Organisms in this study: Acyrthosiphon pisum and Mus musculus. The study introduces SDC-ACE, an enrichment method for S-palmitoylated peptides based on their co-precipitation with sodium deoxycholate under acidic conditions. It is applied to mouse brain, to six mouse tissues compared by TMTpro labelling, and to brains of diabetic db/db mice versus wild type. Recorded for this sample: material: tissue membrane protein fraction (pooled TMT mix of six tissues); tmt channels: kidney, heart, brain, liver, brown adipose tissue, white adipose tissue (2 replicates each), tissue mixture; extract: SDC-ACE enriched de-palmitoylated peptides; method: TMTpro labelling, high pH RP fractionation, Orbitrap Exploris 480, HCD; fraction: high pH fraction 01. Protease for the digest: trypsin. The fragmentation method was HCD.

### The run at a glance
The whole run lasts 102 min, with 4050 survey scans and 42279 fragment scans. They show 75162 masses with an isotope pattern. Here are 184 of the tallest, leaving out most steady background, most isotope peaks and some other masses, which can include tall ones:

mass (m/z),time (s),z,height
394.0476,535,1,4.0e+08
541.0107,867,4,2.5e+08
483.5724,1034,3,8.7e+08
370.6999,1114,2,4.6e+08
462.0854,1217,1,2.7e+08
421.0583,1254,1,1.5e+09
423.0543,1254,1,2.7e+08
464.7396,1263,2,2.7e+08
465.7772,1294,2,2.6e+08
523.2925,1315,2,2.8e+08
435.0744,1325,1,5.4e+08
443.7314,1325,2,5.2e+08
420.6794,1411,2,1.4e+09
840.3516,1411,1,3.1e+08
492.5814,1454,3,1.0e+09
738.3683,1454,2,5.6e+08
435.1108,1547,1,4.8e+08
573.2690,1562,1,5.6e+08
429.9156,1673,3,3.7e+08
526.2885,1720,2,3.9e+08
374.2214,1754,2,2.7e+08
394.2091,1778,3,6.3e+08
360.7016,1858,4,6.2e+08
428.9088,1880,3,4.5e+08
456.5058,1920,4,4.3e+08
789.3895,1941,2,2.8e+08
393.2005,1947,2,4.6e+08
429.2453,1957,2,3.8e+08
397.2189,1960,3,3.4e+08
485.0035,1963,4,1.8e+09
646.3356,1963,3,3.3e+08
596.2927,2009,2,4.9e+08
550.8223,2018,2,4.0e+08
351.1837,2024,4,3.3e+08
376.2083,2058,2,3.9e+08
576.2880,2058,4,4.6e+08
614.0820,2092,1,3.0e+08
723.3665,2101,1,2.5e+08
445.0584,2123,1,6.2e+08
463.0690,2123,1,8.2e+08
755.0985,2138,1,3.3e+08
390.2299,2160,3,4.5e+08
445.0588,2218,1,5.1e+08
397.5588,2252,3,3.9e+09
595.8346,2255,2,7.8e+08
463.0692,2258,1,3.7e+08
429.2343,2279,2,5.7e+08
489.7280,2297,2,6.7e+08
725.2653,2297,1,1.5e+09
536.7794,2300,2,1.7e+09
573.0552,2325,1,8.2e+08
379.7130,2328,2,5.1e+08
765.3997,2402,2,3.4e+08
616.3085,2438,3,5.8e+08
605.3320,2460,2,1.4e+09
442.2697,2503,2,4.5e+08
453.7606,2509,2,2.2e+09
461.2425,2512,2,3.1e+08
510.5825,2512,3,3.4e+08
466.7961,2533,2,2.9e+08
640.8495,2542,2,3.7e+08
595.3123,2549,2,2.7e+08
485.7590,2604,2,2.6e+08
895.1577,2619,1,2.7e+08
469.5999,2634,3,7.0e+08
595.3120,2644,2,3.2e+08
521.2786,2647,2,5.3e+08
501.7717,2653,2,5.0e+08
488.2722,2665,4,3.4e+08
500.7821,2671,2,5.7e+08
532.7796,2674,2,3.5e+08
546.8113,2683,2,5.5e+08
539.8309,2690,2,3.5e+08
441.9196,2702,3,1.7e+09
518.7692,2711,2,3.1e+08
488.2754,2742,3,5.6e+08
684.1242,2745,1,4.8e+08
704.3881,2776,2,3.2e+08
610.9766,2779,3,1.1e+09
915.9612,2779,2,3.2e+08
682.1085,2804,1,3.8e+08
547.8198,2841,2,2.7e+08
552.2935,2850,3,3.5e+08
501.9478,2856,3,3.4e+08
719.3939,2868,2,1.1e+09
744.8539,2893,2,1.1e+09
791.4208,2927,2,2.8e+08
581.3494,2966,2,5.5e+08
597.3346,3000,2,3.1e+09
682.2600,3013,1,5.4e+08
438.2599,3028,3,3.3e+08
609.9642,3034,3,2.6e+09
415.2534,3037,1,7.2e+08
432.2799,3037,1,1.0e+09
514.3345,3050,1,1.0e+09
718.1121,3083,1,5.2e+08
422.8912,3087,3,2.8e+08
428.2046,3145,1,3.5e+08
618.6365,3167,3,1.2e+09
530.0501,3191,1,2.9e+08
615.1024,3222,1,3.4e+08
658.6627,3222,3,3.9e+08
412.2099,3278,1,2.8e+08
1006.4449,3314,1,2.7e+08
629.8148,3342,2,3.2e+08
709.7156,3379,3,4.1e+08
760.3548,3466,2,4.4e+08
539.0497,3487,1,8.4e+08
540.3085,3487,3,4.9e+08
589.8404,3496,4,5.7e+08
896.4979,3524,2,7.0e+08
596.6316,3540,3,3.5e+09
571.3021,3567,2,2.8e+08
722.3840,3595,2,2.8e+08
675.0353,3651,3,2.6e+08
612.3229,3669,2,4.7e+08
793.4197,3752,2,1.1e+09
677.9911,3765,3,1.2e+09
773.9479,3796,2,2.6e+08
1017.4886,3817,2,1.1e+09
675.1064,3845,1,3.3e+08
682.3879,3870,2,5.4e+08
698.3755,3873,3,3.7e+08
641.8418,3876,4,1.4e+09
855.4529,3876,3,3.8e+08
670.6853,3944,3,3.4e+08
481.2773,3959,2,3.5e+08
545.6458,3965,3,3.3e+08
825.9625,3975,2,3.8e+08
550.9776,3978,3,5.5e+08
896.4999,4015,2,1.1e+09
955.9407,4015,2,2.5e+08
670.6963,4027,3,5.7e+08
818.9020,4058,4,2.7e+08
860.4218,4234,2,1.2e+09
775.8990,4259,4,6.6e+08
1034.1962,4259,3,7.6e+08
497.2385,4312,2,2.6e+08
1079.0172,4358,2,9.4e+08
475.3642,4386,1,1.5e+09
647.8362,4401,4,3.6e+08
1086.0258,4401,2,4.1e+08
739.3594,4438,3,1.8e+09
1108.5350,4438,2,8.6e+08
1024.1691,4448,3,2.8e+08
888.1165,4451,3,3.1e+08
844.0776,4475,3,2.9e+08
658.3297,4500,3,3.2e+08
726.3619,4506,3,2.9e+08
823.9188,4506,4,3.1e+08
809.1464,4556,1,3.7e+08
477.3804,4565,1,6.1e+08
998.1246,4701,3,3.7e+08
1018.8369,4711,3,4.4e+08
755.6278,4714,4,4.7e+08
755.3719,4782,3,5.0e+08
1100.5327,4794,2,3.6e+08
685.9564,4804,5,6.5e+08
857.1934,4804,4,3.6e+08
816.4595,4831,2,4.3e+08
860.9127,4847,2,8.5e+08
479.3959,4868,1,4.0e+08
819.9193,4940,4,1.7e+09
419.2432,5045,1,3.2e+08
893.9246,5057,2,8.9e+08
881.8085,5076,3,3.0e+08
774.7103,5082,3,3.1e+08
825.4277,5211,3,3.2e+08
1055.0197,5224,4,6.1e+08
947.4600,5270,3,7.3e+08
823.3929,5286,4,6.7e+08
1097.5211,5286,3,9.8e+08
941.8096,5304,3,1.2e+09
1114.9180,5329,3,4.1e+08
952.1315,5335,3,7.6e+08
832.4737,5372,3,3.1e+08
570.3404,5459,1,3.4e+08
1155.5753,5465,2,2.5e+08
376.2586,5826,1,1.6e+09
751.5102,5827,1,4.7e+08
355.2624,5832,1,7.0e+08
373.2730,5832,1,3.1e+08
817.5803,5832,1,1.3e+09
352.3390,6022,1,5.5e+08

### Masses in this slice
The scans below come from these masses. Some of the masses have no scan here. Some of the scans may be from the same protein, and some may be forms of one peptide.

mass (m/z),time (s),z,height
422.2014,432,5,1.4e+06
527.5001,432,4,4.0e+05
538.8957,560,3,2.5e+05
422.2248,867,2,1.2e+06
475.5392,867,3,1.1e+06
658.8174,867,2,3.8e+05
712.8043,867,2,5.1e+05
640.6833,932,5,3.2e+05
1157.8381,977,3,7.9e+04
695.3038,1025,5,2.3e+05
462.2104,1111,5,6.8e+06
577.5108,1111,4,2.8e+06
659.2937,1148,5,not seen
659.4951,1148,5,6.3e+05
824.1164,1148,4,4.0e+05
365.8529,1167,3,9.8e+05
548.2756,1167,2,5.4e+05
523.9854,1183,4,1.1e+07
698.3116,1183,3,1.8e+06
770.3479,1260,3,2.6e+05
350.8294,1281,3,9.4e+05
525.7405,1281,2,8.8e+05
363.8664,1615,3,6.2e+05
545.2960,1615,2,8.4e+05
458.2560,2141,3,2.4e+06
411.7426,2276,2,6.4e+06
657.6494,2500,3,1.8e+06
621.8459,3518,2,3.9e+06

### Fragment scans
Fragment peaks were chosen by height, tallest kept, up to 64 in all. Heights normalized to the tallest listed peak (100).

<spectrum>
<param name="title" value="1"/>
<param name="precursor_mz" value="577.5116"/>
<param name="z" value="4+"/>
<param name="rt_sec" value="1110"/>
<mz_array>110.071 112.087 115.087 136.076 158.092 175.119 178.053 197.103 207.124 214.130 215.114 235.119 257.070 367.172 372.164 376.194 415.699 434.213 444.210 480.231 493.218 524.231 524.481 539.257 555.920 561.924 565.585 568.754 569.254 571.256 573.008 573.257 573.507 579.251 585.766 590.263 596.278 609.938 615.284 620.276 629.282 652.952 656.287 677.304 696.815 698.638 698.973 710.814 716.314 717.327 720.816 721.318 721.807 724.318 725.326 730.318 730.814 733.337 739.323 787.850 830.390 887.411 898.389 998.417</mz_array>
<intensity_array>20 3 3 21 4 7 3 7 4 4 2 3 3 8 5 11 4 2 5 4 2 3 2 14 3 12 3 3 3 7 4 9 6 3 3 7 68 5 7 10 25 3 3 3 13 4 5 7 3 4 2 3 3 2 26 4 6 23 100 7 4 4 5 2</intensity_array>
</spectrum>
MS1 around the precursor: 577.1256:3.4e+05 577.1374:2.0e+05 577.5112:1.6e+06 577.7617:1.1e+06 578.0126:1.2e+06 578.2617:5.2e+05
Ranked matches:
  GRHESGSRQ(deam)SSSYGPHGYGSGR - 0.98
Protein: Hornerin (HRNR, Q86YZ3, Homo sapiens), a common contaminant
Marked peaks: {"imm(H)": 110.071, "imm(R-NH3)": 112.087, "imm(Y)": 136.076, "y1-NH3": 158.092, "y1": 175.119, "b2-NH3": 197.103, "int PH-CO": 207.124, "b2": 214.130, "y2-NH3": 215.114, "int PH": 235.119, "y7^2": 367.172, "y4": 376.194, "y8^2": 415.699, "b8^2": 434.213, "y9^2": 444.210, "b4": 480.231, "b14^3": 493.218, "y20^4": 524.231, "y20^4 iso1": 524.481, "y5": 539.257, "y16^3": 561.924, "y11^2": 569.254, "b16^3": 571.256, "parent-H2O^4": 573.008, "parent-NH3^4": 573.257, "parent-NH3^4 iso1": 573.507, "y6-NH3": 579.251, "b11^2": 585.766, "b17^3": 590.263, "y6": 596.278, "y18^3": 609.938, "b12-H2O^2": 620.276, "b12^2": 629.282, "y19^3": 652.952, "y13^2": 656.287, "y20^3": 698.638, "y20^3 iso1": 698.973, "b13^2": 710.814, "y7-NH3": 716.314, "y14^2": 720.816, "y14^2 iso1": 721.318, "b14-H2O^2": 730.318, "b14-NH3^2": 730.814, "y7": 733.337, "b14^2": 739.323, "b15^2": 787.850, "y8": 830.390, "y9": 887.411}

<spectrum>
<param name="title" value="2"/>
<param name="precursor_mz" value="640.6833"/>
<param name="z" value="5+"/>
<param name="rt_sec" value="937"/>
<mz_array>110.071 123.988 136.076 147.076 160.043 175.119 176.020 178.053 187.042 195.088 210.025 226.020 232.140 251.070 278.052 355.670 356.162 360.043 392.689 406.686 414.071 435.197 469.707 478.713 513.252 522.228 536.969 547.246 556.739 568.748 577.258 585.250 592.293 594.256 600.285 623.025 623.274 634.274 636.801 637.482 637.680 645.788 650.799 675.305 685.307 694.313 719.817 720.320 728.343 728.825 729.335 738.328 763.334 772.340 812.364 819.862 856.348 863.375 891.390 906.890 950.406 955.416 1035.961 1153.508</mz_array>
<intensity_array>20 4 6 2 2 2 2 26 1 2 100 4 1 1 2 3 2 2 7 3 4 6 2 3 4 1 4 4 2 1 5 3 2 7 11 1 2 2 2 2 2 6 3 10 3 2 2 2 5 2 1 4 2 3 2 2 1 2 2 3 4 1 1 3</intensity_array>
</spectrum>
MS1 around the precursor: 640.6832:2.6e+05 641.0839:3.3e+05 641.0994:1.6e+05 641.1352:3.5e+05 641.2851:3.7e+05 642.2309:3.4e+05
Ranked matches:
  SSRSEQHGSSSGLSSSYGQHGSGSHQSSGHGR - 0.99
Protein: Hornerin (HRNR, Q86YZ3, Homo sapiens), a common contaminant
Marked peaks: {"imm(H)": 110.071, "imm(Y)": 136.076, "a2": 147.076, "y1": 175.119, "int HG": 195.088, "y2": 232.140, "y7-H2O^2": 355.670, "y7-NH3^2": 356.162, "b7^2": 406.686, "b8^2": 435.197, "b9-H2O^2": 469.707, "b9^2": 478.713, "y5": 513.252, "b10^2": 522.228, "b5": 547.246, "b11-H2O^2": 556.739, "y12-NH3^2": 568.748, "y12^2": 577.258, "b12-H2O^2": 585.250, "b12^2": 594.256, "y6": 600.285, "y31^5": 623.274, "y13^2": 645.788, "b13^2": 650.799, "b6": 675.305, "b14-H2O^2": 685.307, "b14^2": 694.313, "y7": 728.343, "b15-H2O^2": 728.825, "y15^2": 738.328, "b16-H2O^2": 772.340, "b7": 812.364, "y16^2": 819.862, "y17^2": 863.375, "b18^2": 891.390, "y18^2": 906.890, "y19^2": 950.406, "b19^2": 955.416, "y12": 1153.508}

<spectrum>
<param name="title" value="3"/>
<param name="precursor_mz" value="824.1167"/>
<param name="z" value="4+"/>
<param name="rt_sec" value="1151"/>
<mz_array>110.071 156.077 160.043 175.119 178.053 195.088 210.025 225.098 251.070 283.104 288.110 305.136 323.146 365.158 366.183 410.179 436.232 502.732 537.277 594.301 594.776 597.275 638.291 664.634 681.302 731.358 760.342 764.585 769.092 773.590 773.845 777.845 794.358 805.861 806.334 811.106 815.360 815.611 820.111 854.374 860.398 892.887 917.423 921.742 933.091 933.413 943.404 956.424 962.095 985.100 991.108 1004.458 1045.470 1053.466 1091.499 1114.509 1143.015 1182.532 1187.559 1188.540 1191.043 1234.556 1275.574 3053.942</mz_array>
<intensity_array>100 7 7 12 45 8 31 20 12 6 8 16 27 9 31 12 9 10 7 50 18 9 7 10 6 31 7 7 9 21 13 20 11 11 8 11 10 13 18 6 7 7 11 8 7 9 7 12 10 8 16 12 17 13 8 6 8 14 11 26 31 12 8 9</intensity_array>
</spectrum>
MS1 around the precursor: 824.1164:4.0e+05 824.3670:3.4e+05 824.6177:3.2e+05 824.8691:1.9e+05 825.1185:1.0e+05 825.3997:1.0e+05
Ranked matches:
  GQHSSGSGQSPGHGQRGSGSGQSPSSGQ(deam)HGTGFGR - 0.98
Protein: Hornerin (HRNR, Q86YZ3, Homo sapiens), a common contaminant
Marked peaks: {"imm(H)": 110.071, "y1": 175.119, "int GH": 195.088, "int HS": 225.098, "b3-H2O": 305.136, "b3": 323.146, "y7^2": 366.183, "b4": 410.179, "y4": 436.232, "y10^2": 502.732, "y5": 537.277, "y6": 594.301, "y12^2": 594.776, "y13^2": 638.291, "y7": 731.358, "y33^4": 777.845, "y25^3": 794.358, "y8": 860.398, "y9": 917.423, "y30^3": 933.091, "y31^3": 962.095, "y32^3": 991.108, "y10": 1004.458, "y22^2": 1045.470, "b23^2": 1053.466, "y25-NH3^2": 1182.532, "y12": 1188.540, "y25^2": 1191.043, "y26^2": 1234.556, "y13": 1275.574}

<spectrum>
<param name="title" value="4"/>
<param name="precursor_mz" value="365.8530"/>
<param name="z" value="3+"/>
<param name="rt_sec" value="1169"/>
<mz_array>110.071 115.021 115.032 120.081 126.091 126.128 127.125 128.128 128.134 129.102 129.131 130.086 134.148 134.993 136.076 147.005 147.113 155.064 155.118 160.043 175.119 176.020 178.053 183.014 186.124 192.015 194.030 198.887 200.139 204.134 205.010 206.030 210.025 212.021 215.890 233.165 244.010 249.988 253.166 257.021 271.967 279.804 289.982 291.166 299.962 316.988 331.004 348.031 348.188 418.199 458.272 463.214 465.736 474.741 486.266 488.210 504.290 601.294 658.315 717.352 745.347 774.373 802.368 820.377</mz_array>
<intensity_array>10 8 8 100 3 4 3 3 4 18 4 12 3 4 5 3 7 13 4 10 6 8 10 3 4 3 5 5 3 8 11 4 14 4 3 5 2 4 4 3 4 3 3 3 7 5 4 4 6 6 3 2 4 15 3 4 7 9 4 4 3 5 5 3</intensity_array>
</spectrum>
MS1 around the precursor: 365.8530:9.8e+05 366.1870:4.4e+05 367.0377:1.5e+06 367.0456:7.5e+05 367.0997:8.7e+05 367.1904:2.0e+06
Ranked matches:
  FLRSEDGSGK - 0.99
Protein: Hexokinase-2 (Hk2, O08528)
Marked peaks: {"imm(F)": 120.081, "y1-H2O": 129.102, "y1-NH3": 130.086, "y1": 147.113, "y2-H2O": 186.124, "y2": 204.134, "a2": 233.165, "y3": 291.166, "y4": 348.188, "y8^2": 418.199, "y5": 463.214, "y9-H2O^2": 465.736, "y9^2": 474.741, "int LRSE": 486.266, "int RSED": 488.210, "b4": 504.290}

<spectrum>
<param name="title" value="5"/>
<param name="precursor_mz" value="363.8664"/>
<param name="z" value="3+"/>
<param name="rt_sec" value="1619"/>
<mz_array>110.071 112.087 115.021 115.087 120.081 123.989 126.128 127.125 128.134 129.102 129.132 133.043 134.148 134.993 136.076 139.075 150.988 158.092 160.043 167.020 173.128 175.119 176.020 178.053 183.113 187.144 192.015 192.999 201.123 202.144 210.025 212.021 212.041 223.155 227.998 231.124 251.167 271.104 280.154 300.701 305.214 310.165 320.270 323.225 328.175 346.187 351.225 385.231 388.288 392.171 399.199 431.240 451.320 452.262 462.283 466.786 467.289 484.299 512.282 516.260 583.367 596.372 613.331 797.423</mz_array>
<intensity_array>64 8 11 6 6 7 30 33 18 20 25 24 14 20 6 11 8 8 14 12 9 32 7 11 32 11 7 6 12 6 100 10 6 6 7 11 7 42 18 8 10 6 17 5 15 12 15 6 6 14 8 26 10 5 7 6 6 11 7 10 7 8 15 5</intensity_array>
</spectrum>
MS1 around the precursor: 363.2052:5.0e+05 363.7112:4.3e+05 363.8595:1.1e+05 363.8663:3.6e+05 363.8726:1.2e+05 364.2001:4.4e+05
Ranked matches:
  EVC(cam)TVVARR - 0.90
Protein: Hexokinase-2 (Hk2, O08528)
Marked peaks: {"imm(R-NH3)": 112.087, "imm(C(cam))": 133.043, "y1-NH3": 158.092, "y1": 175.119, "a2": 201.123, "y4^2": 251.167, "y5^2": 300.701, "y6^2": 351.225, "y3-NH3": 385.231, "y7^2": 431.240, "y4-NH3": 484.299, "y5-NH3": 583.367}

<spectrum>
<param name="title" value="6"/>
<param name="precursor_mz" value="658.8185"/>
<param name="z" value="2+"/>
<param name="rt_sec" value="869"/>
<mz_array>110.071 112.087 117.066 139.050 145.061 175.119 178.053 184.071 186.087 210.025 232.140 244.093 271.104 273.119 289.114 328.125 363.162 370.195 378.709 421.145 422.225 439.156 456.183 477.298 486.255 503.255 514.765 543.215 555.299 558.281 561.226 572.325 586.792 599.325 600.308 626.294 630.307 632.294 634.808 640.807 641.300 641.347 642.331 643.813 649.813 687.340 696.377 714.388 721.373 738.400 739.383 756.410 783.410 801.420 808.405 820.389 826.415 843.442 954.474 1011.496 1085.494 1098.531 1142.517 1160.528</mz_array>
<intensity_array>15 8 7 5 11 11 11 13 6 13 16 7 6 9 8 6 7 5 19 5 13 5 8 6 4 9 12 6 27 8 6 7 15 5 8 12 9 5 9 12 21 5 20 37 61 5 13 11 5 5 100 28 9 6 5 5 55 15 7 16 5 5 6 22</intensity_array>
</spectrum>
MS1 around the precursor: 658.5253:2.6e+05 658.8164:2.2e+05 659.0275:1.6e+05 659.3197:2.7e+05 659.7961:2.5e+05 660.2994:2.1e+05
Ranked matches:
  GSGSGQSPSPSRGR - 0.99
Protein: Hornerin (HRNR, Q86YZ3, Homo sapiens), a common contaminant
Marked peaks: {"imm(R-NH3)": 112.087, "a2": 117.066, "b2": 145.061, "y1": 175.119, "b3-H2O": 184.071, "int GQ": 186.087, "y2": 232.140, "b4-H2O": 271.104, "int SGQ": 273.119, "b4": 289.114, "b5-H2O": 328.125, "y7-NH3^2": 370.195, "y7^2": 378.709, "y8^2": 422.225, "b6-H2O": 456.183, "y9^2": 486.255, "y10^2": 514.765, "b7-H2O": 543.215, "y5-NH3": 555.299, "y11^2": 558.281, "b7": 561.226, "y5": 572.325, "y12^2": 586.792, "y13^2": 630.307, "y6-H2O": 641.347, "y6-NH3": 642.331, "parent-H2O^2": 649.813, "y7-H2O": 738.400, "y7-NH3": 739.383, "y7": 756.410, "y8-NH3": 826.415, "y8": 843.442, "y9-NH3": 954.474, "y10-NH3": 1011.496, "b12": 1085.494, "y11-NH3": 1098.531, "b13": 1142.517}

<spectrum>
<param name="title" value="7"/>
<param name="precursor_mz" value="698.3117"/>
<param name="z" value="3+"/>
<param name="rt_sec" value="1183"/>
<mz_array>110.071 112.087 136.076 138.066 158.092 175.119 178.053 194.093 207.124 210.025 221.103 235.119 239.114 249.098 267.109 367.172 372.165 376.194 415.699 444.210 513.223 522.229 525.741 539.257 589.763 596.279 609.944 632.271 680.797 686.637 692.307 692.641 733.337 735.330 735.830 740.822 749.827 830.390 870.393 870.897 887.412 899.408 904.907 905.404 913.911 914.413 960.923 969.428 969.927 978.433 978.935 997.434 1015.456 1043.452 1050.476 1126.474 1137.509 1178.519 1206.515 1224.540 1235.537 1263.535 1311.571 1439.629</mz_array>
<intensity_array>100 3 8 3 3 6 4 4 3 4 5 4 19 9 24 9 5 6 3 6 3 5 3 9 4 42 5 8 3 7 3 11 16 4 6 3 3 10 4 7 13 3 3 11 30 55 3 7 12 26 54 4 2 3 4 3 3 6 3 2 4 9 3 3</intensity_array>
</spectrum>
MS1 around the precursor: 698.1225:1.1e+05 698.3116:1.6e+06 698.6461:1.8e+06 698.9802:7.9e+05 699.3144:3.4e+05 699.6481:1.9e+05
Relative to scan 1, this peptide measures about 214.10 Da lighter. Shared peaks include scan 1's y5, y6, y7, y7^2, y8, y8^2, y9 and y9^2. Shifted by that mass, divided by the ion's charge: scan 1's b12^2 to 522.229 (b10^2 here), b14^2 to 632.271 (b12^2 here), b15^2 to 680.797 (b13^2 here).
Ranked matches:
  HESGSRQSSSYGPHGYGSGR - 0.99
Protein: Hornerin (HRNR, Q86YZ3, Homo sapiens), a common contaminant
Marked peaks: {"imm(H)": 110.071, "imm(R-NH3)": 112.087, "imm(Y)": 136.076, "y1-NH3": 158.092, "y1": 175.119, "int PH-CO": 207.124, "int PH": 235.119, "a2": 239.114, "b2-H2O": 249.098, "b2": 267.109, "y7^2": 367.172, "y4": 376.194, "y8^2": 415.699, "y9^2": 444.210, "b10-H2O^2": 513.223, "b10^2": 522.229, "y10^2": 525.741, "y5": 539.257, "y6": 596.279, "b12^2": 632.271, "b13^2": 680.797, "parent-H2O^3": 692.307, "parent-NH3^3": 692.641, "y7": 733.337, "y8": 830.390, "y17^2": 870.393, "y17^2 iso1": 870.897, "y9": 887.412, "y18-H2O^2": 904.907, "y18-NH3^2": 905.404, "y18^2": 913.911, "y18^2 iso1": 914.413, "y19-H2O^2": 969.428, "y19-NH3^2": 969.927, "y19^2": 978.433, "y19^2 iso1": 978.935, "a10": 1015.456, "b10": 1043.452, "y10": 1050.476, "y11": 1137.509, "a11": 1178.519, "b11": 1206.515, "y12": 1224.540, "a12": 1235.537, "b12": 1263.535, "y13": 1311.571, "y14": 1439.629}

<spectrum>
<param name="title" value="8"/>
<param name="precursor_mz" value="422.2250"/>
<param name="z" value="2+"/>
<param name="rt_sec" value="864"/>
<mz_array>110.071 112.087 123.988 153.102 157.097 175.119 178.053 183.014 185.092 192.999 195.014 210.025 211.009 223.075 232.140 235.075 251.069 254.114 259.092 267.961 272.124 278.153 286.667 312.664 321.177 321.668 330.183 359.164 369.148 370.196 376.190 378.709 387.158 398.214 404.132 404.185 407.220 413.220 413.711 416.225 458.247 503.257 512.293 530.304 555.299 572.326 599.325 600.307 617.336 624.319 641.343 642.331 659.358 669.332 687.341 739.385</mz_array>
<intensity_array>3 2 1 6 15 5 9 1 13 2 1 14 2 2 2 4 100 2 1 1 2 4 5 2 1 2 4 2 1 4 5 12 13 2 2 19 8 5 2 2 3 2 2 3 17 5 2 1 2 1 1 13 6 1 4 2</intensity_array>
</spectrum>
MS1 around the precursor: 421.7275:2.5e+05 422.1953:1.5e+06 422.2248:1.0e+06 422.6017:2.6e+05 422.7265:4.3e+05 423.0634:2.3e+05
Relative to scan 6, the neutral mass is about 473.19 Da lighter. The two peak together, so the shorter may have broken off the longer in the ion source. Shared peaks include scan 6's y1, y2, y5 and y7^2. Shifted by that mass: scan 6's b13 to 669.332 (b7 here).
Ranked matches:
  SPSPSRGR - 0.99
Protein: Hornerin (HRNR, Q86YZ3, Homo sapiens), a common contaminant
Marked peaks: {"imm(R-NH3)": 112.087, "a2": 157.097, "y1": 175.119, "b2": 185.092, "y2": 232.140, "b3-H2O": 254.114, "b3": 272.124, "y5-NH3^2": 278.153, "y5^2": 286.667, "y6-H2O^2": 321.177, "y6-NH3^2": 321.668, "y6^2": 330.183, "y7-NH3^2": 370.196, "y7^2": 378.709, "int PSRG": 398.214, "parent-H2O^2": 413.220, "parent-NH3^2": 413.711, "y4-NH3": 458.247, "y5-NH3": 555.299, "y5": 572.326, "y6-H2O": 641.343, "y6-NH3": 642.331, "y6": 659.358, "b7": 669.332, "y7-NH3": 739.385}

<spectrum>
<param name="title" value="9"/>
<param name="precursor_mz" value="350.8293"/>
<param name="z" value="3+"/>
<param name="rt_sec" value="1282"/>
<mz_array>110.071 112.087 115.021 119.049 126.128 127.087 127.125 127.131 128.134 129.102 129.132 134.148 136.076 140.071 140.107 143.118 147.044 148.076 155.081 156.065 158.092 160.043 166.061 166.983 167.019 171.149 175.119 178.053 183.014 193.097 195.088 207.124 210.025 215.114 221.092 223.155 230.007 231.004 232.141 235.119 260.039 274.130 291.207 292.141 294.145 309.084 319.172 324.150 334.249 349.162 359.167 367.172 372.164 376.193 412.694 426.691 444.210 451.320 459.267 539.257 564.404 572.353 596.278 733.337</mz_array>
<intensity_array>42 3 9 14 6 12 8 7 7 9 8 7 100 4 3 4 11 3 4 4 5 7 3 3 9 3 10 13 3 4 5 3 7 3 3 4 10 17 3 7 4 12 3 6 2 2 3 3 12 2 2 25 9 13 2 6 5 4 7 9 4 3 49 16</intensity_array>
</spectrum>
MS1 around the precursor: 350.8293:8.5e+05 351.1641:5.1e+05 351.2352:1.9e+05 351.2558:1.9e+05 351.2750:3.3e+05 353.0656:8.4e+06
Relative to scan 7, the neutral mass is about 1042.45 Da lighter. Shared peaks include scan 7's y1, y4, y5, y6, y7, y7^2 and y9^2. Moved by the same mass: that scan's b12 to 221.092 (b2 here).
Ranked matches:
  YGPHGYGSGR - 0.99
Protein: Hornerin (HRNR, Q86YZ3, Homo sapiens), a common contaminant
Marked peaks: {"imm(H)": 110.071, "imm(R-NH3)": 112.087, "int GP-CO": 127.087, "imm(Y)": 136.076, "int GP": 155.081, "y1-NH3": 158.092, "y1": 175.119, "a2": 193.097, "int HG": 195.088, "int PH-CO": 207.124, "y2-NH3": 215.114, "b2": 221.092, "y2": 232.141, "int PH": 235.119, "int GPH": 292.141, "y3": 319.172, "int GPHG": 349.162, "y4-NH3": 359.167, "y7^2": 367.172, "y4": 376.193, "y9^2": 444.210, "y5": 539.257, "y6": 596.278, "y7": 733.337}

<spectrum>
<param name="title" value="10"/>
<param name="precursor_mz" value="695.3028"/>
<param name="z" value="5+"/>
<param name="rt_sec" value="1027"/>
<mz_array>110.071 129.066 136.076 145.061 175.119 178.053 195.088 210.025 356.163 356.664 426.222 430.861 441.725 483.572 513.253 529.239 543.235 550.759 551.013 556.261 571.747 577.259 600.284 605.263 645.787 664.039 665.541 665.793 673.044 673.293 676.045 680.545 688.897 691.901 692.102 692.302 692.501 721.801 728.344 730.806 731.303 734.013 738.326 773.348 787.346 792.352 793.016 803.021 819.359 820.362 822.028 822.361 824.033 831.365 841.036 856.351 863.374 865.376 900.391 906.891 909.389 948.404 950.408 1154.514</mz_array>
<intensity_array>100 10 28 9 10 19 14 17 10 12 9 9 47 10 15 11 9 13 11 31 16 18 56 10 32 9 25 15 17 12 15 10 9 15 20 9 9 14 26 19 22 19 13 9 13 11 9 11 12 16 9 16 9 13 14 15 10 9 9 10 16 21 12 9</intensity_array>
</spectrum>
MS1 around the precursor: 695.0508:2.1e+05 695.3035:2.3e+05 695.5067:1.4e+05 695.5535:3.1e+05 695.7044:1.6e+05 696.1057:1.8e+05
Relative to scan 2, the neutral mass is about 273.10 Da heavier. The peaks in common include scan 2's y6, y7, y12^2, y13^2, y15^2, y17^2, y18^2 and y19^2. Moved by the same mass, divided by the ion's charge: that scan's b6 to 948.404 (b9 here), b7^2 to 543.235 (b10^2 here), b8^2 to 571.747 (b11^2 here), b12^2 to 730.806 (b15^2 here), b13^2 to 787.346 (b16^2 here).
Ranked matches:
  SGQSSRSEQ(deam)HGSSSGLSSSYGQHGSGSHQSSGHGR - 0.80
  SGQ(deam)SSRSEQHGSSSGLSSSYGQHGSGSHQSSGHGR - 0.15
Protein: Hornerin (HRNR, Q86YZ3, Homo sapiens), a common contaminant
Marked peaks, assuming the first: {"imm(H)": 110.071, "imm(Y)": 136.076, "b2": 145.061, "y1": 175.119, "int HG": 195.088, "y7-NH3^2": 356.163, "y4": 426.222, "y13^3": 430.861, "y5": 513.253, "b10^2": 543.235, "b11^2": 571.747, "y12^2": 577.259, "y6": 600.284, "y13^2": 645.787, "b7-NH3": 673.293, "parent-NH3^5": 691.901, "parent-NH3^5 iso1": 692.102, "parent-NH3^5 iso2": 692.302, "parent-NH3^5 iso3": 692.501, "b15-H2O^2": 721.801, "y7": 728.344, "b15^2": 730.806, "b15^2 iso1": 731.303, "y15^2": 738.326, "b16^2": 787.346, "b8": 819.359, "y17^2": 863.374, "b18-H2O^2": 865.376, "y18^2": 906.891, "b19-NH3^2": 909.389, "b9": 948.404, "y19^2": 950.408}

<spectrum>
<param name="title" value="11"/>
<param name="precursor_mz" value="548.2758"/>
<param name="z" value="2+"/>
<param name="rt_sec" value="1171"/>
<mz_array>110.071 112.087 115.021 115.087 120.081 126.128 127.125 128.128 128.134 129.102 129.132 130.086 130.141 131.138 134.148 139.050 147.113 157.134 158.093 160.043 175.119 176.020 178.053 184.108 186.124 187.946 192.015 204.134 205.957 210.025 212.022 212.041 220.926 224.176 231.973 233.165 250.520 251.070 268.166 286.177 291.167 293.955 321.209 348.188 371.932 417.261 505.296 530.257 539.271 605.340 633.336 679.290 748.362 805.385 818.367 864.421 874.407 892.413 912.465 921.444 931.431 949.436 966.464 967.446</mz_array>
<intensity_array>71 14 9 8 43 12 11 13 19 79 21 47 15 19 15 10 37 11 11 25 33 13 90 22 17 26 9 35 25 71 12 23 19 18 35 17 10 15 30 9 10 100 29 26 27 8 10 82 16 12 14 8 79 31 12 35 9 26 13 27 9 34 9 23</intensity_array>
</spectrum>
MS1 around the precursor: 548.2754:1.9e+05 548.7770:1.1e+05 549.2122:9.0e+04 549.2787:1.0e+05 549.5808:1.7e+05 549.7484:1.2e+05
The same neutral mass as scan 4, at another charge and at about the same time. The peaks in common include that scan's y1, y2, y3 and y4.
Ranked matches:
  FLRSEDGSGK - 0.99
Protein: Hexokinase-2 (Hk2, O08528)
Marked peaks: {"imm(R-NH3)": 112.087, "imm(F)": 120.081, "y1-H2O": 129.102, "y1-NH3": 130.086, "y1": 147.113, "y2-H2O": 186.124, "y2": 204.134, "a2": 233.165, "y3": 291.167, "y4": 348.188, "b3": 417.261, "parent-H2O^2": 539.271, "a5": 605.340, "b5": 633.336, "y7": 679.290, "b6": 748.362, "b7": 805.385, "y8-NH3": 818.367, "a8": 864.421, "b8-H2O": 874.407, "b8": 892.413, "a9": 921.444, "b9-H2O": 931.431, "b9": 949.436}

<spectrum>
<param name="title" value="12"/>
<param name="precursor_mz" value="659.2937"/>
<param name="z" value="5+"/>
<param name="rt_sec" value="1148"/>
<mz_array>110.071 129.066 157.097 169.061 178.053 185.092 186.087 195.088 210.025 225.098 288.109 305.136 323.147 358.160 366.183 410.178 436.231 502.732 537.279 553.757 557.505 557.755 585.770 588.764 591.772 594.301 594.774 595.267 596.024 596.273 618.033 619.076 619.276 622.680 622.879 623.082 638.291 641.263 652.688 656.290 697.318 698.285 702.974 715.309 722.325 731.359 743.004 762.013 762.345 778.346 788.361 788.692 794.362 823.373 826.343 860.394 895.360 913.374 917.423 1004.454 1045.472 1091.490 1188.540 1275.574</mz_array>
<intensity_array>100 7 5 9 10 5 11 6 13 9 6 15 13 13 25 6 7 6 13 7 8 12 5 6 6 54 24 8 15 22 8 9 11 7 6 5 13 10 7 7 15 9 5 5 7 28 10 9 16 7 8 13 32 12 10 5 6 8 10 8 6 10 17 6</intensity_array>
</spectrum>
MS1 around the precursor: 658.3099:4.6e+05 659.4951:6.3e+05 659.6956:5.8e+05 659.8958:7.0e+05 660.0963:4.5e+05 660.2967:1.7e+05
Compared with scan 3, the neutral mass is about 1.01 Da lighter. The peaks in common include that scan's b3, b4, y4, y5, y6, y7 and y7^2.
Ranked matches:
  GQHSSGSGQSPGHGQRGSGSGQSPSSGQHGTGFGR - 0.90
Protein: Hornerin (HRNR, Q86YZ3, Homo sapiens), a common contaminant
Marked peaks: {"imm(H)": 110.071, "int SP-CO": 157.097, "b2-NH3": 169.061, "int SP": 185.092, "b2": 186.087, "int GH": 195.088, "int HS": 225.098, "b3-H2O": 305.136, "b3": 323.147, "y7^2": 366.183, "b4": 410.178, "y4": 436.231, "y5": 537.279, "y12-NH3^2": 585.770, "y6": 594.301, "b7": 641.263, "b8": 698.285, "y7": 731.359, "b9": 826.343, "b10-H2O": 895.360, "b10": 913.374}

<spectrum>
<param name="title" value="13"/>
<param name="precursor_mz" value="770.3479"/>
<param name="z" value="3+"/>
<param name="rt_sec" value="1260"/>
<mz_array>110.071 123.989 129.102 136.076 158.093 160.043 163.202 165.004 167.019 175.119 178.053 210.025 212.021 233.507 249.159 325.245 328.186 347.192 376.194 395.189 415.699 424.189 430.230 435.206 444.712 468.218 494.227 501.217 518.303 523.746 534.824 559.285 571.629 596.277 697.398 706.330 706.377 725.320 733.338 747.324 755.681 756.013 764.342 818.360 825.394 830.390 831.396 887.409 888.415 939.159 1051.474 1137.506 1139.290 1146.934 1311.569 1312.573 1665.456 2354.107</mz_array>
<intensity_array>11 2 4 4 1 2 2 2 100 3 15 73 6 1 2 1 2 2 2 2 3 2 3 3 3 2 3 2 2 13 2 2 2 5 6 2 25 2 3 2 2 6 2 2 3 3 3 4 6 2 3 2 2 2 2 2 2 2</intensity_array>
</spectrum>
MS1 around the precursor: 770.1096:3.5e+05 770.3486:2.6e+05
Ranked matches:
  GRHESGSRQ(deam)SSSYGPHGYGSGR at M+2 - 0.85
  GRHESGSRQSSSYGPHGYGSGR at M+3 - 0.05
Protein: Hornerin (HRNR, Q86YZ3, Homo sapiens), a common contaminant
Marked peaks, assuming the first: {"imm(H)": 110.071, "imm(Y)": 136.076, "y1-NH3": 158.093, "y1": 175.119, "y4": 376.194, "y8^2": 415.699, "y9-H2O^2": 435.206, "y6": 596.277, "y7": 733.338, "y8": 830.390, "y8 iso1": 831.396, "y9": 887.409, "y9 iso1": 888.415, "y11": 1137.506, "y13": 1311.569, "y13 iso1": 1312.573}

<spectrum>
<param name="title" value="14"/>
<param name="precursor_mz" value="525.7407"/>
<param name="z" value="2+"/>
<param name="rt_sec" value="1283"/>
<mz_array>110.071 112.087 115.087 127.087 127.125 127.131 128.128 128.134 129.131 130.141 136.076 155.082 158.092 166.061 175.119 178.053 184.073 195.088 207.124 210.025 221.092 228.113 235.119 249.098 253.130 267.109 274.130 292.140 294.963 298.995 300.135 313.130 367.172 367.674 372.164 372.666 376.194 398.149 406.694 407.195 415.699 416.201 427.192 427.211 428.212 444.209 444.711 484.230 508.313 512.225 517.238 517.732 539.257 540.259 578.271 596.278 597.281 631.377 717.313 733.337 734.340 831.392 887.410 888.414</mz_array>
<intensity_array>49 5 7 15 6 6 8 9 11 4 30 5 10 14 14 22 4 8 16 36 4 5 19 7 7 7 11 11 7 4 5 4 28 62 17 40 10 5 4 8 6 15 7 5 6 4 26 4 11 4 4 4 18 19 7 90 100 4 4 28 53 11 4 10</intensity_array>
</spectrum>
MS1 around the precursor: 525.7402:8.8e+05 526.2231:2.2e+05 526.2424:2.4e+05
The same neutral mass as scan 9, in a different charge state and at about the same time. Recurring here: scan 9's b2, y1, y4, y5, y6, y7, y7^2 and y9^2.
Ranked matches:
  YGPHGYGSGR - 0.99
Protein: Hornerin (HRNR, Q86YZ3, Homo sapiens), a common contaminant
Marked peaks: {"imm(H)": 110.071, "imm(R-NH3)": 112.087, "imm(Y)": 136.076, "y1-NH3": 158.092, "y1": 175.119, "b2": 221.092, "int GPH": 292.140, "b3-H2O": 300.135, "y7^2": 367.172, "y4": 376.194, "y8-H2O^2": 406.694, "y8^2": 415.699, "y9^2": 444.209, "a5": 484.230, "b5": 512.225, "y5": 539.257, "y6-H2O": 578.271, "y6": 596.278, "y7": 733.337, "y9": 887.410}

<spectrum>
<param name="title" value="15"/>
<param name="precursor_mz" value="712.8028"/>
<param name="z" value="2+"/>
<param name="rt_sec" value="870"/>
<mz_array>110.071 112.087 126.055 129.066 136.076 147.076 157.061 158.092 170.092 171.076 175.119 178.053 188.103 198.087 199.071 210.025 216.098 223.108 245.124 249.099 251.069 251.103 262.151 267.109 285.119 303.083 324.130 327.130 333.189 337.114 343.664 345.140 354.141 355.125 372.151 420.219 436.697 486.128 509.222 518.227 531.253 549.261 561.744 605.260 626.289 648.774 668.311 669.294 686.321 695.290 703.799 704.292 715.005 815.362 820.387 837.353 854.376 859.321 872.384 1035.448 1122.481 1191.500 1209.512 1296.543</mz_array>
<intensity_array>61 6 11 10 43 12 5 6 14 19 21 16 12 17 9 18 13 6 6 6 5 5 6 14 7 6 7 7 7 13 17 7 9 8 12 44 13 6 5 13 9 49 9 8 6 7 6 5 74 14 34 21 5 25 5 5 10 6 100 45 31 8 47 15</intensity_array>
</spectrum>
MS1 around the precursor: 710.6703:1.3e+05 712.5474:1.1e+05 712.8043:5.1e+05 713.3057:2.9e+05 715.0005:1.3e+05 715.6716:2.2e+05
Ranked matches:
  QSSSYGQ(deam)HESASR - 0.99
Protein: Hornerin (HRNR, Q86YZ3, Homo sapiens), a common contaminant
Marked peaks: {"imm(H)": 110.071, "imm(R-NH3)": 112.087, "imm(Y)": 136.076, "y1-NH3": 158.092, "y1": 175.119, "a2": 188.103, "b2-H2O": 198.087, "b2-NH3": 199.071, "b2": 216.098, "int SY-CO": 223.108, "y2-NH3": 245.124, "int SY": 251.103, "y2": 262.151, "int Q(deam)H": 267.109, "b3-H2O": 285.119, "int GQ(deam)H": 324.130, "y3": 333.189, "y6^2": 343.664, "int HES": 354.141, "b4-H2O": 372.151, "y4": 420.219, "y8^2": 436.697, "y9-H2O^2": 509.222, "y9^2": 518.227, "y5-H2O": 531.253, "y5": 549.261, "y10^2": 561.744, "y11^2": 605.260, "y12^2": 648.774, "y6-H2O": 668.311, "y6-NH3": 669.294, "y6": 686.321, "parent-H2O^2": 703.799, "parent-NH3^2": 704.292, "y7": 815.362, "y8-H2O": 854.376, "b8-NH3": 859.321, "y8": 872.384, "y9": 1035.448, "y10": 1122.481, "y11-H2O": 1191.500, "y11": 1209.512, "y12": 1296.543}

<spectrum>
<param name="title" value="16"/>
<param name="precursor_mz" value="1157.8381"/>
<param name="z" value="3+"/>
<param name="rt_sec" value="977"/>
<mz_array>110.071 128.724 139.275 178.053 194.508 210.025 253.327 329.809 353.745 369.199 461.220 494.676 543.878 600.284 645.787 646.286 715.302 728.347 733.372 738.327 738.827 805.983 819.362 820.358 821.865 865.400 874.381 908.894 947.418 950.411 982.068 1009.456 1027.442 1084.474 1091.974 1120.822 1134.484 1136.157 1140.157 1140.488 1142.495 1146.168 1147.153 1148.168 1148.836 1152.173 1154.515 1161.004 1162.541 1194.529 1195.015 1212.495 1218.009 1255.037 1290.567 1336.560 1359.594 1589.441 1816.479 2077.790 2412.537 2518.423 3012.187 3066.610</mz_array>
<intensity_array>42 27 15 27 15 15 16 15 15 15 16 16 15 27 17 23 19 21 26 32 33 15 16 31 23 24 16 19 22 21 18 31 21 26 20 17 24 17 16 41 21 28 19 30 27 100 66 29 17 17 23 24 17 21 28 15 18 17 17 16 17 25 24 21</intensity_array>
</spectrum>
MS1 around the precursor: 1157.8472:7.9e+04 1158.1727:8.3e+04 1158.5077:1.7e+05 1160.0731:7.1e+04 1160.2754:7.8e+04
Against scan 2, this peptide measures about 272.11 Da heavier. Shared peaks include that scan's y6, y7, y13^2, y15^2 and y19^2. Moved by the same mass, divided by the ion's charge: that scan's b5 to 819.362 (b8 here), b6 to 947.418 (b9 here), b7 to 1084.474 (b10 here), b18^2 to 1027.442 (b21^2 here).
Ranked matches:
  SGQSSRSEQHGSSSGLSSSYGQHGSGSHQSSGHGR - 0.90
Protein: Hornerin (HRNR, Q86YZ3, Homo sapiens), a common contaminant
Marked peaks: {"imm(H)": 110.071, "y3": 369.199, "y6": 600.284, "y13^2": 645.787, "y13^2 iso1": 646.286, "y7": 728.347, "y15^2": 738.327, "y15^2 iso1": 738.827, "b8": 819.362, "y8": 865.400, "b19-NH3^2": 908.894, "b9": 947.418, "y19^2": 950.411, "y10": 1009.456, "b21^2": 1027.442, "b10": 1084.474, "y13": 1290.567}

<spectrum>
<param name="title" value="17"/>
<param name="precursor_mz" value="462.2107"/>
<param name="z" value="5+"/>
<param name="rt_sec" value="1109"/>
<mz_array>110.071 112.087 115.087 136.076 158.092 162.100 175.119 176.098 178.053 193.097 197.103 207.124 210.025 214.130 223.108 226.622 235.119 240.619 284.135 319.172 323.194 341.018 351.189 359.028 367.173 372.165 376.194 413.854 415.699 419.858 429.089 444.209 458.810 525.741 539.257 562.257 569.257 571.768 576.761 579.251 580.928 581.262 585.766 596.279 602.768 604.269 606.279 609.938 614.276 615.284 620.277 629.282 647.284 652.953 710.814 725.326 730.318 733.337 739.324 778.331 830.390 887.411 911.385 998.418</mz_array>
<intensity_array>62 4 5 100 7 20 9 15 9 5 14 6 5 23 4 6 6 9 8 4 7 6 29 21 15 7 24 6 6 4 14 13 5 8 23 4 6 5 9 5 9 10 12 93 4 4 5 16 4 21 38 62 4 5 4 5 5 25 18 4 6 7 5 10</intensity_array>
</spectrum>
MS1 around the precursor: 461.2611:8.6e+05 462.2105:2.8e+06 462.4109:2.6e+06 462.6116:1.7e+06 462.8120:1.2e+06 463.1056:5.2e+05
The same neutral mass as scan 1, in a different charge state and at about the same time. Recurring here: scan 1's y7^2, y8, y8^2, y9, y9^2, y11^2, y18^3 and y19^3.
Ranked matches:
  GRHESGSRQ(deam)SSSYGPHGYGSGR - 0.90
Protein: Hornerin (HRNR, Q86YZ3, Homo sapiens), a common contaminant
Marked peaks: {"imm(H)": 110.071, "imm(R-NH3)": 112.087, "imm(Y)": 136.076, "y1-NH3": 158.092, "y1": 175.119, "b3^2": 176.098, "b2-NH3": 197.103, "int PH-CO": 207.124, "b2": 214.130, "int PH": 235.119, "b4^2": 240.619, "b5^2": 284.135, "y3": 319.172, "a3": 323.194, "b3": 351.189, "y7^2": 367.173, "y4": 376.194, "y8^2": 415.699, "b12^3": 419.858, "y9^2": 444.209, "parent-NH3^5": 458.810, "y10^2": 525.741, "y5": 539.257, "y11^2": 569.257, "b11-H2O^2": 576.761, "y6-NH3": 579.251, "y17^3": 580.928, "y17^3 iso1": 581.262, "b11^2": 585.766, "y6": 596.279, "b6-H2O": 606.279, "y18^3": 609.938, "b12-H2O^2": 620.277, "b12^2": 629.282, "y13-H2O^2": 647.284, "y19^3": 652.953, "b13^2": 710.814, "b14-H2O^2": 730.318, "y7": 733.337, "b14^2": 739.324, "y8": 830.390, "y9": 887.411}

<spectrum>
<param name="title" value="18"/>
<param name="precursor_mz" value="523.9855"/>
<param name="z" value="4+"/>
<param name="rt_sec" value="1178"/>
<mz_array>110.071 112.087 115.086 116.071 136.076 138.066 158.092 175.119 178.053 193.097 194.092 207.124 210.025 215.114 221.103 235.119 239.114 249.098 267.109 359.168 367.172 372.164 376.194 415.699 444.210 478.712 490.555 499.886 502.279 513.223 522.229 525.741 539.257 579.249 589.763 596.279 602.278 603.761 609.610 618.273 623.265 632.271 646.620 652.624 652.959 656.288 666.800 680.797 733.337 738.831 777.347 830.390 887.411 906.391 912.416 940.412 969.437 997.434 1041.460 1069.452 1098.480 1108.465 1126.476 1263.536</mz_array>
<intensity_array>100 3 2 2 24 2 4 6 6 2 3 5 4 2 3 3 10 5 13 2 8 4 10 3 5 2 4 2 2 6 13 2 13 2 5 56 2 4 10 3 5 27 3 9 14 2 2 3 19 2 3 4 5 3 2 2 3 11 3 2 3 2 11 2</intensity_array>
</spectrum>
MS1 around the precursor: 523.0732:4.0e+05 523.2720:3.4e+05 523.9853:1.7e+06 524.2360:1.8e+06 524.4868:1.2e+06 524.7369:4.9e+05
Same neutral mass as scan 7, in a different charge state and at about the same time. The peaks in common include scan 7's y6, y7, y7^2, y8, y8^2, y9, y9^2 and y10^2.
Ranked matches:
  HESGSRQSSSYGPHGYGSGR - 0.99
Protein: Hornerin (HRNR, Q86YZ3, Homo sapiens), a common contaminant
Marked peaks: {"imm(H)": 110.071, "imm(R-NH3)": 112.087, "imm(Y)": 136.076, "y1-NH3": 158.092, "y1": 175.119, "int PH-CO": 207.124, "y2-NH3": 215.114, "int PH": 235.119, "a2": 239.114, "b2-H2O": 249.098, "b2": 267.109, "y4-NH3": 359.168, "y7^2": 367.172, "y4": 376.194, "y8^2": 415.699, "y9^2": 444.210, "b9^2": 478.712, "b14^3": 499.886, "b10-H2O^2": 513.223, "b10^2": 522.229, "y10^2": 525.741, "y5": 539.257, "y6-NH3": 579.249, "y6": 596.279, "b11^2": 603.761, "y18^3": 609.610, "b12-H2O^2": 623.265, "b12^2": 632.271, "y19^3": 652.624, "y19^3 iso1": 652.959, "y13^2": 656.288, "b13^2": 680.797, "y7": 733.337, "y8": 830.390, "y9": 887.411, "b12": 1263.536}

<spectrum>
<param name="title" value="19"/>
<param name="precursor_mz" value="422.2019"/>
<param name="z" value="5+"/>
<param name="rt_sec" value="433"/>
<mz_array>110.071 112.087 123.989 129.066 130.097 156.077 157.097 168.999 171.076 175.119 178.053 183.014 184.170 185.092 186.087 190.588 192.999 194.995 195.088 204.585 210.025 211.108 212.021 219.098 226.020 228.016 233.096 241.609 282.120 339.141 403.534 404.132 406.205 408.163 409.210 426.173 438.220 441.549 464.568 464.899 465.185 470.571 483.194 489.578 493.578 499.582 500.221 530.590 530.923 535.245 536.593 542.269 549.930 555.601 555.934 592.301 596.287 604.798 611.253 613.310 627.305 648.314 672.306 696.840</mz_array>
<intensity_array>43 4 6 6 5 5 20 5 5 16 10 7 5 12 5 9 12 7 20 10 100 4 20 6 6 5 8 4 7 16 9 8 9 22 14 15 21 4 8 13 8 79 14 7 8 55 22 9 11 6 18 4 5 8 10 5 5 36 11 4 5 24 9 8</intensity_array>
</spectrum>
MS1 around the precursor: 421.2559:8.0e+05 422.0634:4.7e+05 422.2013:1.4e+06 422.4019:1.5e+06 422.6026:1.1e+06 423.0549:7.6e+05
Ranked matches:
  HGSGSGQSPSPSRGRHESGSR - 0.99
Protein: Hornerin (HRNR, Q86YZ3, Homo sapiens), a common contaminant
Marked peaks: {"imm(H)": 110.071, "imm(R-NH3)": 112.087, "int SP-CO": 157.097, "y1": 175.119, "int SP": 185.092, "int GQ": 186.087, "b2": 195.088, "b5-H2O^2": 204.585, "b6-H2O^2": 233.096, "b3": 282.120, "b4": 339.141, "y4": 406.205, "b5-H2O": 408.163, "y11^3": 409.210, "b5": 426.173, "y12^3": 438.220, "b6-H2O": 465.185, "y13^3": 470.571, "b6": 483.194, "y14^3": 499.582, "y5": 535.245, "y15^3": 542.269, "y11-NH3^2": 604.798, "b7": 611.253, "y11^2": 613.310, "y12-NH3^2": 648.314, "y6": 672.306, "y13-NH3^2": 696.840}

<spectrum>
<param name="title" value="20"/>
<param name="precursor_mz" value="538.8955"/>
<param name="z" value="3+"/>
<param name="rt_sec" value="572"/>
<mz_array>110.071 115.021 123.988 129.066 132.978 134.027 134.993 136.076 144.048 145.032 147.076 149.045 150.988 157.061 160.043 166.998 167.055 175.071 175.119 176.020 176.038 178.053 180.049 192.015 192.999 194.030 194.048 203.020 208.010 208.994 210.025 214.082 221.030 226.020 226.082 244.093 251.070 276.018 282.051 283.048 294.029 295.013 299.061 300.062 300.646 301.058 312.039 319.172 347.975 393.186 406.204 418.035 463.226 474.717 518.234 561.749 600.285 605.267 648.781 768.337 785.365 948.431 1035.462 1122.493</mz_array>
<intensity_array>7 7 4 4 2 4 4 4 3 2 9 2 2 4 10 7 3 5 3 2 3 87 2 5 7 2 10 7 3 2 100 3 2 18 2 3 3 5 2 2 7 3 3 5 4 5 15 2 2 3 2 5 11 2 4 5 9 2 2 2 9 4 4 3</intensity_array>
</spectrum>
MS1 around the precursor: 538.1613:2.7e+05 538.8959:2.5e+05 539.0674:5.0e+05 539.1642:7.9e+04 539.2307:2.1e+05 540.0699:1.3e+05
Ranked matches:
  SSSGSSSSYGQHGSGSR - 0.99
Protein: Hornerin (HRNR, Q86YZ3, Homo sapiens), a common contaminant
Marked peaks: {"imm(H)": 110.071, "imm(Y)": 136.076, "a2": 147.076, "b2-H2O": 157.061, "b2": 175.071, "y1": 175.119, "b3-H2O": 244.093, "y6^2": 300.646, "y3": 319.172, "y8^2": 393.186, "y4": 406.204, "y5": 463.226, "y9^2": 474.717, "y10^2": 518.234, "y11^2": 561.749, "y6": 600.285, "y12^2": 605.267, "y13^2": 648.781, "y8-NH3": 768.337, "y8": 785.365, "y9": 948.431, "y10": 1035.462, "y11": 1122.493}

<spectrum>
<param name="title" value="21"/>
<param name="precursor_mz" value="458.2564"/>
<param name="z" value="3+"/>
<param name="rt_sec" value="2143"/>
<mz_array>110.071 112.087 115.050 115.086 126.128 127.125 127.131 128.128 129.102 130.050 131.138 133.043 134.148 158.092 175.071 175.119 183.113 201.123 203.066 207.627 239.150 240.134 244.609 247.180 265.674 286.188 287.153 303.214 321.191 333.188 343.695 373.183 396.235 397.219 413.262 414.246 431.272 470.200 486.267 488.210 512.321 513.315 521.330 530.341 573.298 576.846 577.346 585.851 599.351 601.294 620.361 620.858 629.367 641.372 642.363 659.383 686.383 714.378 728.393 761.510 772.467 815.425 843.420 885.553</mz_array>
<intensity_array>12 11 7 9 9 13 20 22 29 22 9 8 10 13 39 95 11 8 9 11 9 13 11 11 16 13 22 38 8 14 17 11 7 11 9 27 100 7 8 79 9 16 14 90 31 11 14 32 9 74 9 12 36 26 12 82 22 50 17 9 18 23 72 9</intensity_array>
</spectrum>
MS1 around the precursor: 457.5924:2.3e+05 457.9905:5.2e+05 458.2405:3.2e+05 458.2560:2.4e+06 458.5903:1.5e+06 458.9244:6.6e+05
Ranked matches:
  DSERLLEVQKR - 0.99
Protein: Argininosuccinate lyase (Asl, Q91YI0)
Marked peaks: {"imm(R-NH3)": 112.087, "y1-NH3": 158.092, "a2": 175.071, "y1": 175.119, "b2": 203.066, "y3-NH3^2": 207.627, "b4^2": 244.609, "y4^2": 265.674, "y2-NH3": 286.188, "y2": 303.214, "y5-H2O^2": 321.191, "int SER": 373.183, "y3-H2O": 413.262, "y3-NH3": 414.246, "y3": 431.272, "b4-H2O": 470.200, "int SERL": 486.267, "b4": 488.210, "y8-H2O^2": 512.321, "y4-NH3": 513.315, "y8^2": 521.330, "y4": 530.341, "a5": 573.298, "y9-H2O^2": 576.846, "y9-H2O^2 iso1": 577.346, "y9^2": 585.851, "b5": 601.294, "y10-H2O^2": 620.361, "y10-NH3^2": 620.858, "y10^2": 629.367, "y5-H2O": 641.372, "y5-NH3": 642.363, "y5": 659.383, "a6": 686.383, "b6": 714.378, "y6": 772.467, "a7": 815.425, "b7": 843.420, "y7": 885.553}

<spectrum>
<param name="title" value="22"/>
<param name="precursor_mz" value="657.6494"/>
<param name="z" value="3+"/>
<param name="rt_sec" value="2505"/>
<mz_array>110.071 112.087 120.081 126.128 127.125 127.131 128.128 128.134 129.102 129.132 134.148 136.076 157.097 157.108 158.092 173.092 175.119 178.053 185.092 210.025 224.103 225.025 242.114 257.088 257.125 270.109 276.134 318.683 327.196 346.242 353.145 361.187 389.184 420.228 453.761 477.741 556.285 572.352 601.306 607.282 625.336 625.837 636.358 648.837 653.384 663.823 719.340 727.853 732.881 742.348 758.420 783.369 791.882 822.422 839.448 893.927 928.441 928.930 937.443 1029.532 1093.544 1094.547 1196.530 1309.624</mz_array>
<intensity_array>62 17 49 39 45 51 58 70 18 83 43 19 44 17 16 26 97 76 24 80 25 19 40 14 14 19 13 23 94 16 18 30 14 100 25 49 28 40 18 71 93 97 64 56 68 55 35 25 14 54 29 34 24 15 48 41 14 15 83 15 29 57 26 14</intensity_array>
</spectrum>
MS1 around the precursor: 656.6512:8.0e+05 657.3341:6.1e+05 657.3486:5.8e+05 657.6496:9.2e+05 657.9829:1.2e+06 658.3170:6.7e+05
Ranked matches:
  PSGFQQIGSDDGEPPRQR - 0.99
Protein: Solute carrier family 2, facilitated glucose transporter member 4 (Slc2a4, P14142)
Marked peaks: {"imm(R-NH3)": 112.087, "imm(F)": 120.081, "a2": 157.097, "y1-H2O": 157.108, "y1-NH3": 158.092, "y1": 175.119, "b2": 185.092, "b3-H2O": 224.103, "b3": 242.114, "int QQ": 257.125, "int FQ": 276.134, "y5-NH3^2": 318.683, "y5^2": 327.196, "a4": 361.187, "b4": 389.184, "y7^2": 420.228, "y8^2": 477.741, "y11^2": 607.282, "y5-NH3": 636.358, "y5": 653.384, "y12^2": 663.823, "y13-NH3^2": 719.340, "y13^2": 727.853, "y14-NH3^2": 783.369, "y14^2": 791.882, "y7-NH3": 822.422, "y7": 839.448, "y16^2": 893.927, "y17-H2O^2": 928.441, "y17-NH3^2": 928.930, "y17^2": 937.443, "y11-NH3": 1196.530, "y12-NH3": 1309.624}

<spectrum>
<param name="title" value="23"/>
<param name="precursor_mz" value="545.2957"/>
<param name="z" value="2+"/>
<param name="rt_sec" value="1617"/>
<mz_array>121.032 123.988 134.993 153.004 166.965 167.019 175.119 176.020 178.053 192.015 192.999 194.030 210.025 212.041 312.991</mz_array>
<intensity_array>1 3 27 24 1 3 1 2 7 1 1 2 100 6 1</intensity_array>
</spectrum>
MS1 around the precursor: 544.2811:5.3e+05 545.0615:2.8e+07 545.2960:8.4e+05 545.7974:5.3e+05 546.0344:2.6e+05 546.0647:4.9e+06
Ranked matches:
  EVC(cam)TVVARR - 0.60
Protein: Hexokinase-2 (Hk2, O08528), if the peptide is right
Marked peaks: {"y1": 175.119}

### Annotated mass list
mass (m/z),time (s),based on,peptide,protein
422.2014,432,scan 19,HGSGSGQSPSPSRGRHESGSR,"HRNR of Homo sapiens, a contaminant"
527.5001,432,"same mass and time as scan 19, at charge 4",HGSGSGQSPSPSRGRHESGSR,"HRNR of Homo sapiens, a contaminant"
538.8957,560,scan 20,SSSGSSSSYGQHGSGSR,"HRNR of Homo sapiens, a contaminant"
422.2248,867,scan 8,SPSPSRGR,"HRNR of Homo sapiens, a contaminant"
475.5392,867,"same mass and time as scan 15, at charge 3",QSSSYGQ(deam)HESASR,"HRNR of Homo sapiens, a contaminant"
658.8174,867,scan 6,GSGSGQSPSPSRGR,"HRNR of Homo sapiens, a contaminant"
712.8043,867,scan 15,QSSSYGQ(deam)HESASR,"HRNR of Homo sapiens, a contaminant"
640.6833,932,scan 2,SSRSEQHGSSSGLSSSYGQHGSGSHQSSGHGR,"HRNR of Homo sapiens, a contaminant"
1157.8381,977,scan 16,SGQSSRSEQHGSSSGLSSSYGQHGSGSHQSSGHGR,"HRNR of Homo sapiens, a contaminant"
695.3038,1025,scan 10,SGQSSRSEQ(deam)HGSSSGLSSSYGQHGSGSHQSSGHGR (site uncertain),"HRNR of Homo sapiens, a contaminant"
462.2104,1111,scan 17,GRHESGSRQ(deam)SSSYGPHGYGSGR,"HRNR of Homo sapiens, a contaminant"
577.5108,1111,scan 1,GRHESGSRQ(deam)SSSYGPHGYGSGR,"HRNR of Homo sapiens, a contaminant"
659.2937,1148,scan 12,GQHSSGSGQSPGHGQRGSGSGQSPSSGQHGTGFGR,"HRNR of Homo sapiens, a contaminant"
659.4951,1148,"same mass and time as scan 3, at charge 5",GQHSSGSGQSPGHGQRGSGSGQSPSSGQ(deam)HGTGFGR,"HRNR of Homo sapiens, a contaminant"
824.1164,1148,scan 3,GQHSSGSGQSPGHGQRGSGSGQSPSSGQ(deam)HGTGFGR,"HRNR of Homo sapiens, a contaminant"
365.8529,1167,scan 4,FLRSEDGSGK,Hk2
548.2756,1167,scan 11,FLRSEDGSGK,Hk2
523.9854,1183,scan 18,HESGSRQSSSYGPHGYGSGR,"HRNR of Homo sapiens, a contaminant"
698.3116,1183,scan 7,HESGSRQSSSYGPHGYGSGR,"HRNR of Homo sapiens, a contaminant"
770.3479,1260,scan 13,GRHESGSRQ(deam)SSSYGPHGYGSGR at M+2,"HRNR of Homo sapiens, a contaminant"
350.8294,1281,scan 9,YGPHGYGSGR,"HRNR of Homo sapiens, a contaminant"
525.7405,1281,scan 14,YGPHGYGSGR,"HRNR of Homo sapiens, a contaminant"
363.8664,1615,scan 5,EVC(cam)TVVARR,Hk2
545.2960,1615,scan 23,EVC(cam)TVVARR (uncertain),"Hk2, if the peptide is right"
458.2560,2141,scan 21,DSERLLEVQKR,Asl
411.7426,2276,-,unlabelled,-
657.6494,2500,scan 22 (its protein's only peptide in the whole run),PSGFQQIGSDDGEPPRQR,Slc2a4 (rests on one peptide)
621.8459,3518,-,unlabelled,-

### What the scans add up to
- Scans 1, 2, 3, 6, 7, 8, 9, 10, 12, 13, 14, 15, 16, 17, 18, 19 and 20: 11 peptides of Hornerin (HRNR, Q86YZ3, Homo sapiens), a common contaminant. These scans cover residues 275-291, 396-408, 414-448, 533-567 and 733-767 of its 2850 residues.
- Scans 4, 5 and 11: 2 peptides of Hexokinase-2 (Hk2, O08528). These scans cover residues 442-451 and 821-829 of its 917 residues. Scan 23 may belong here too.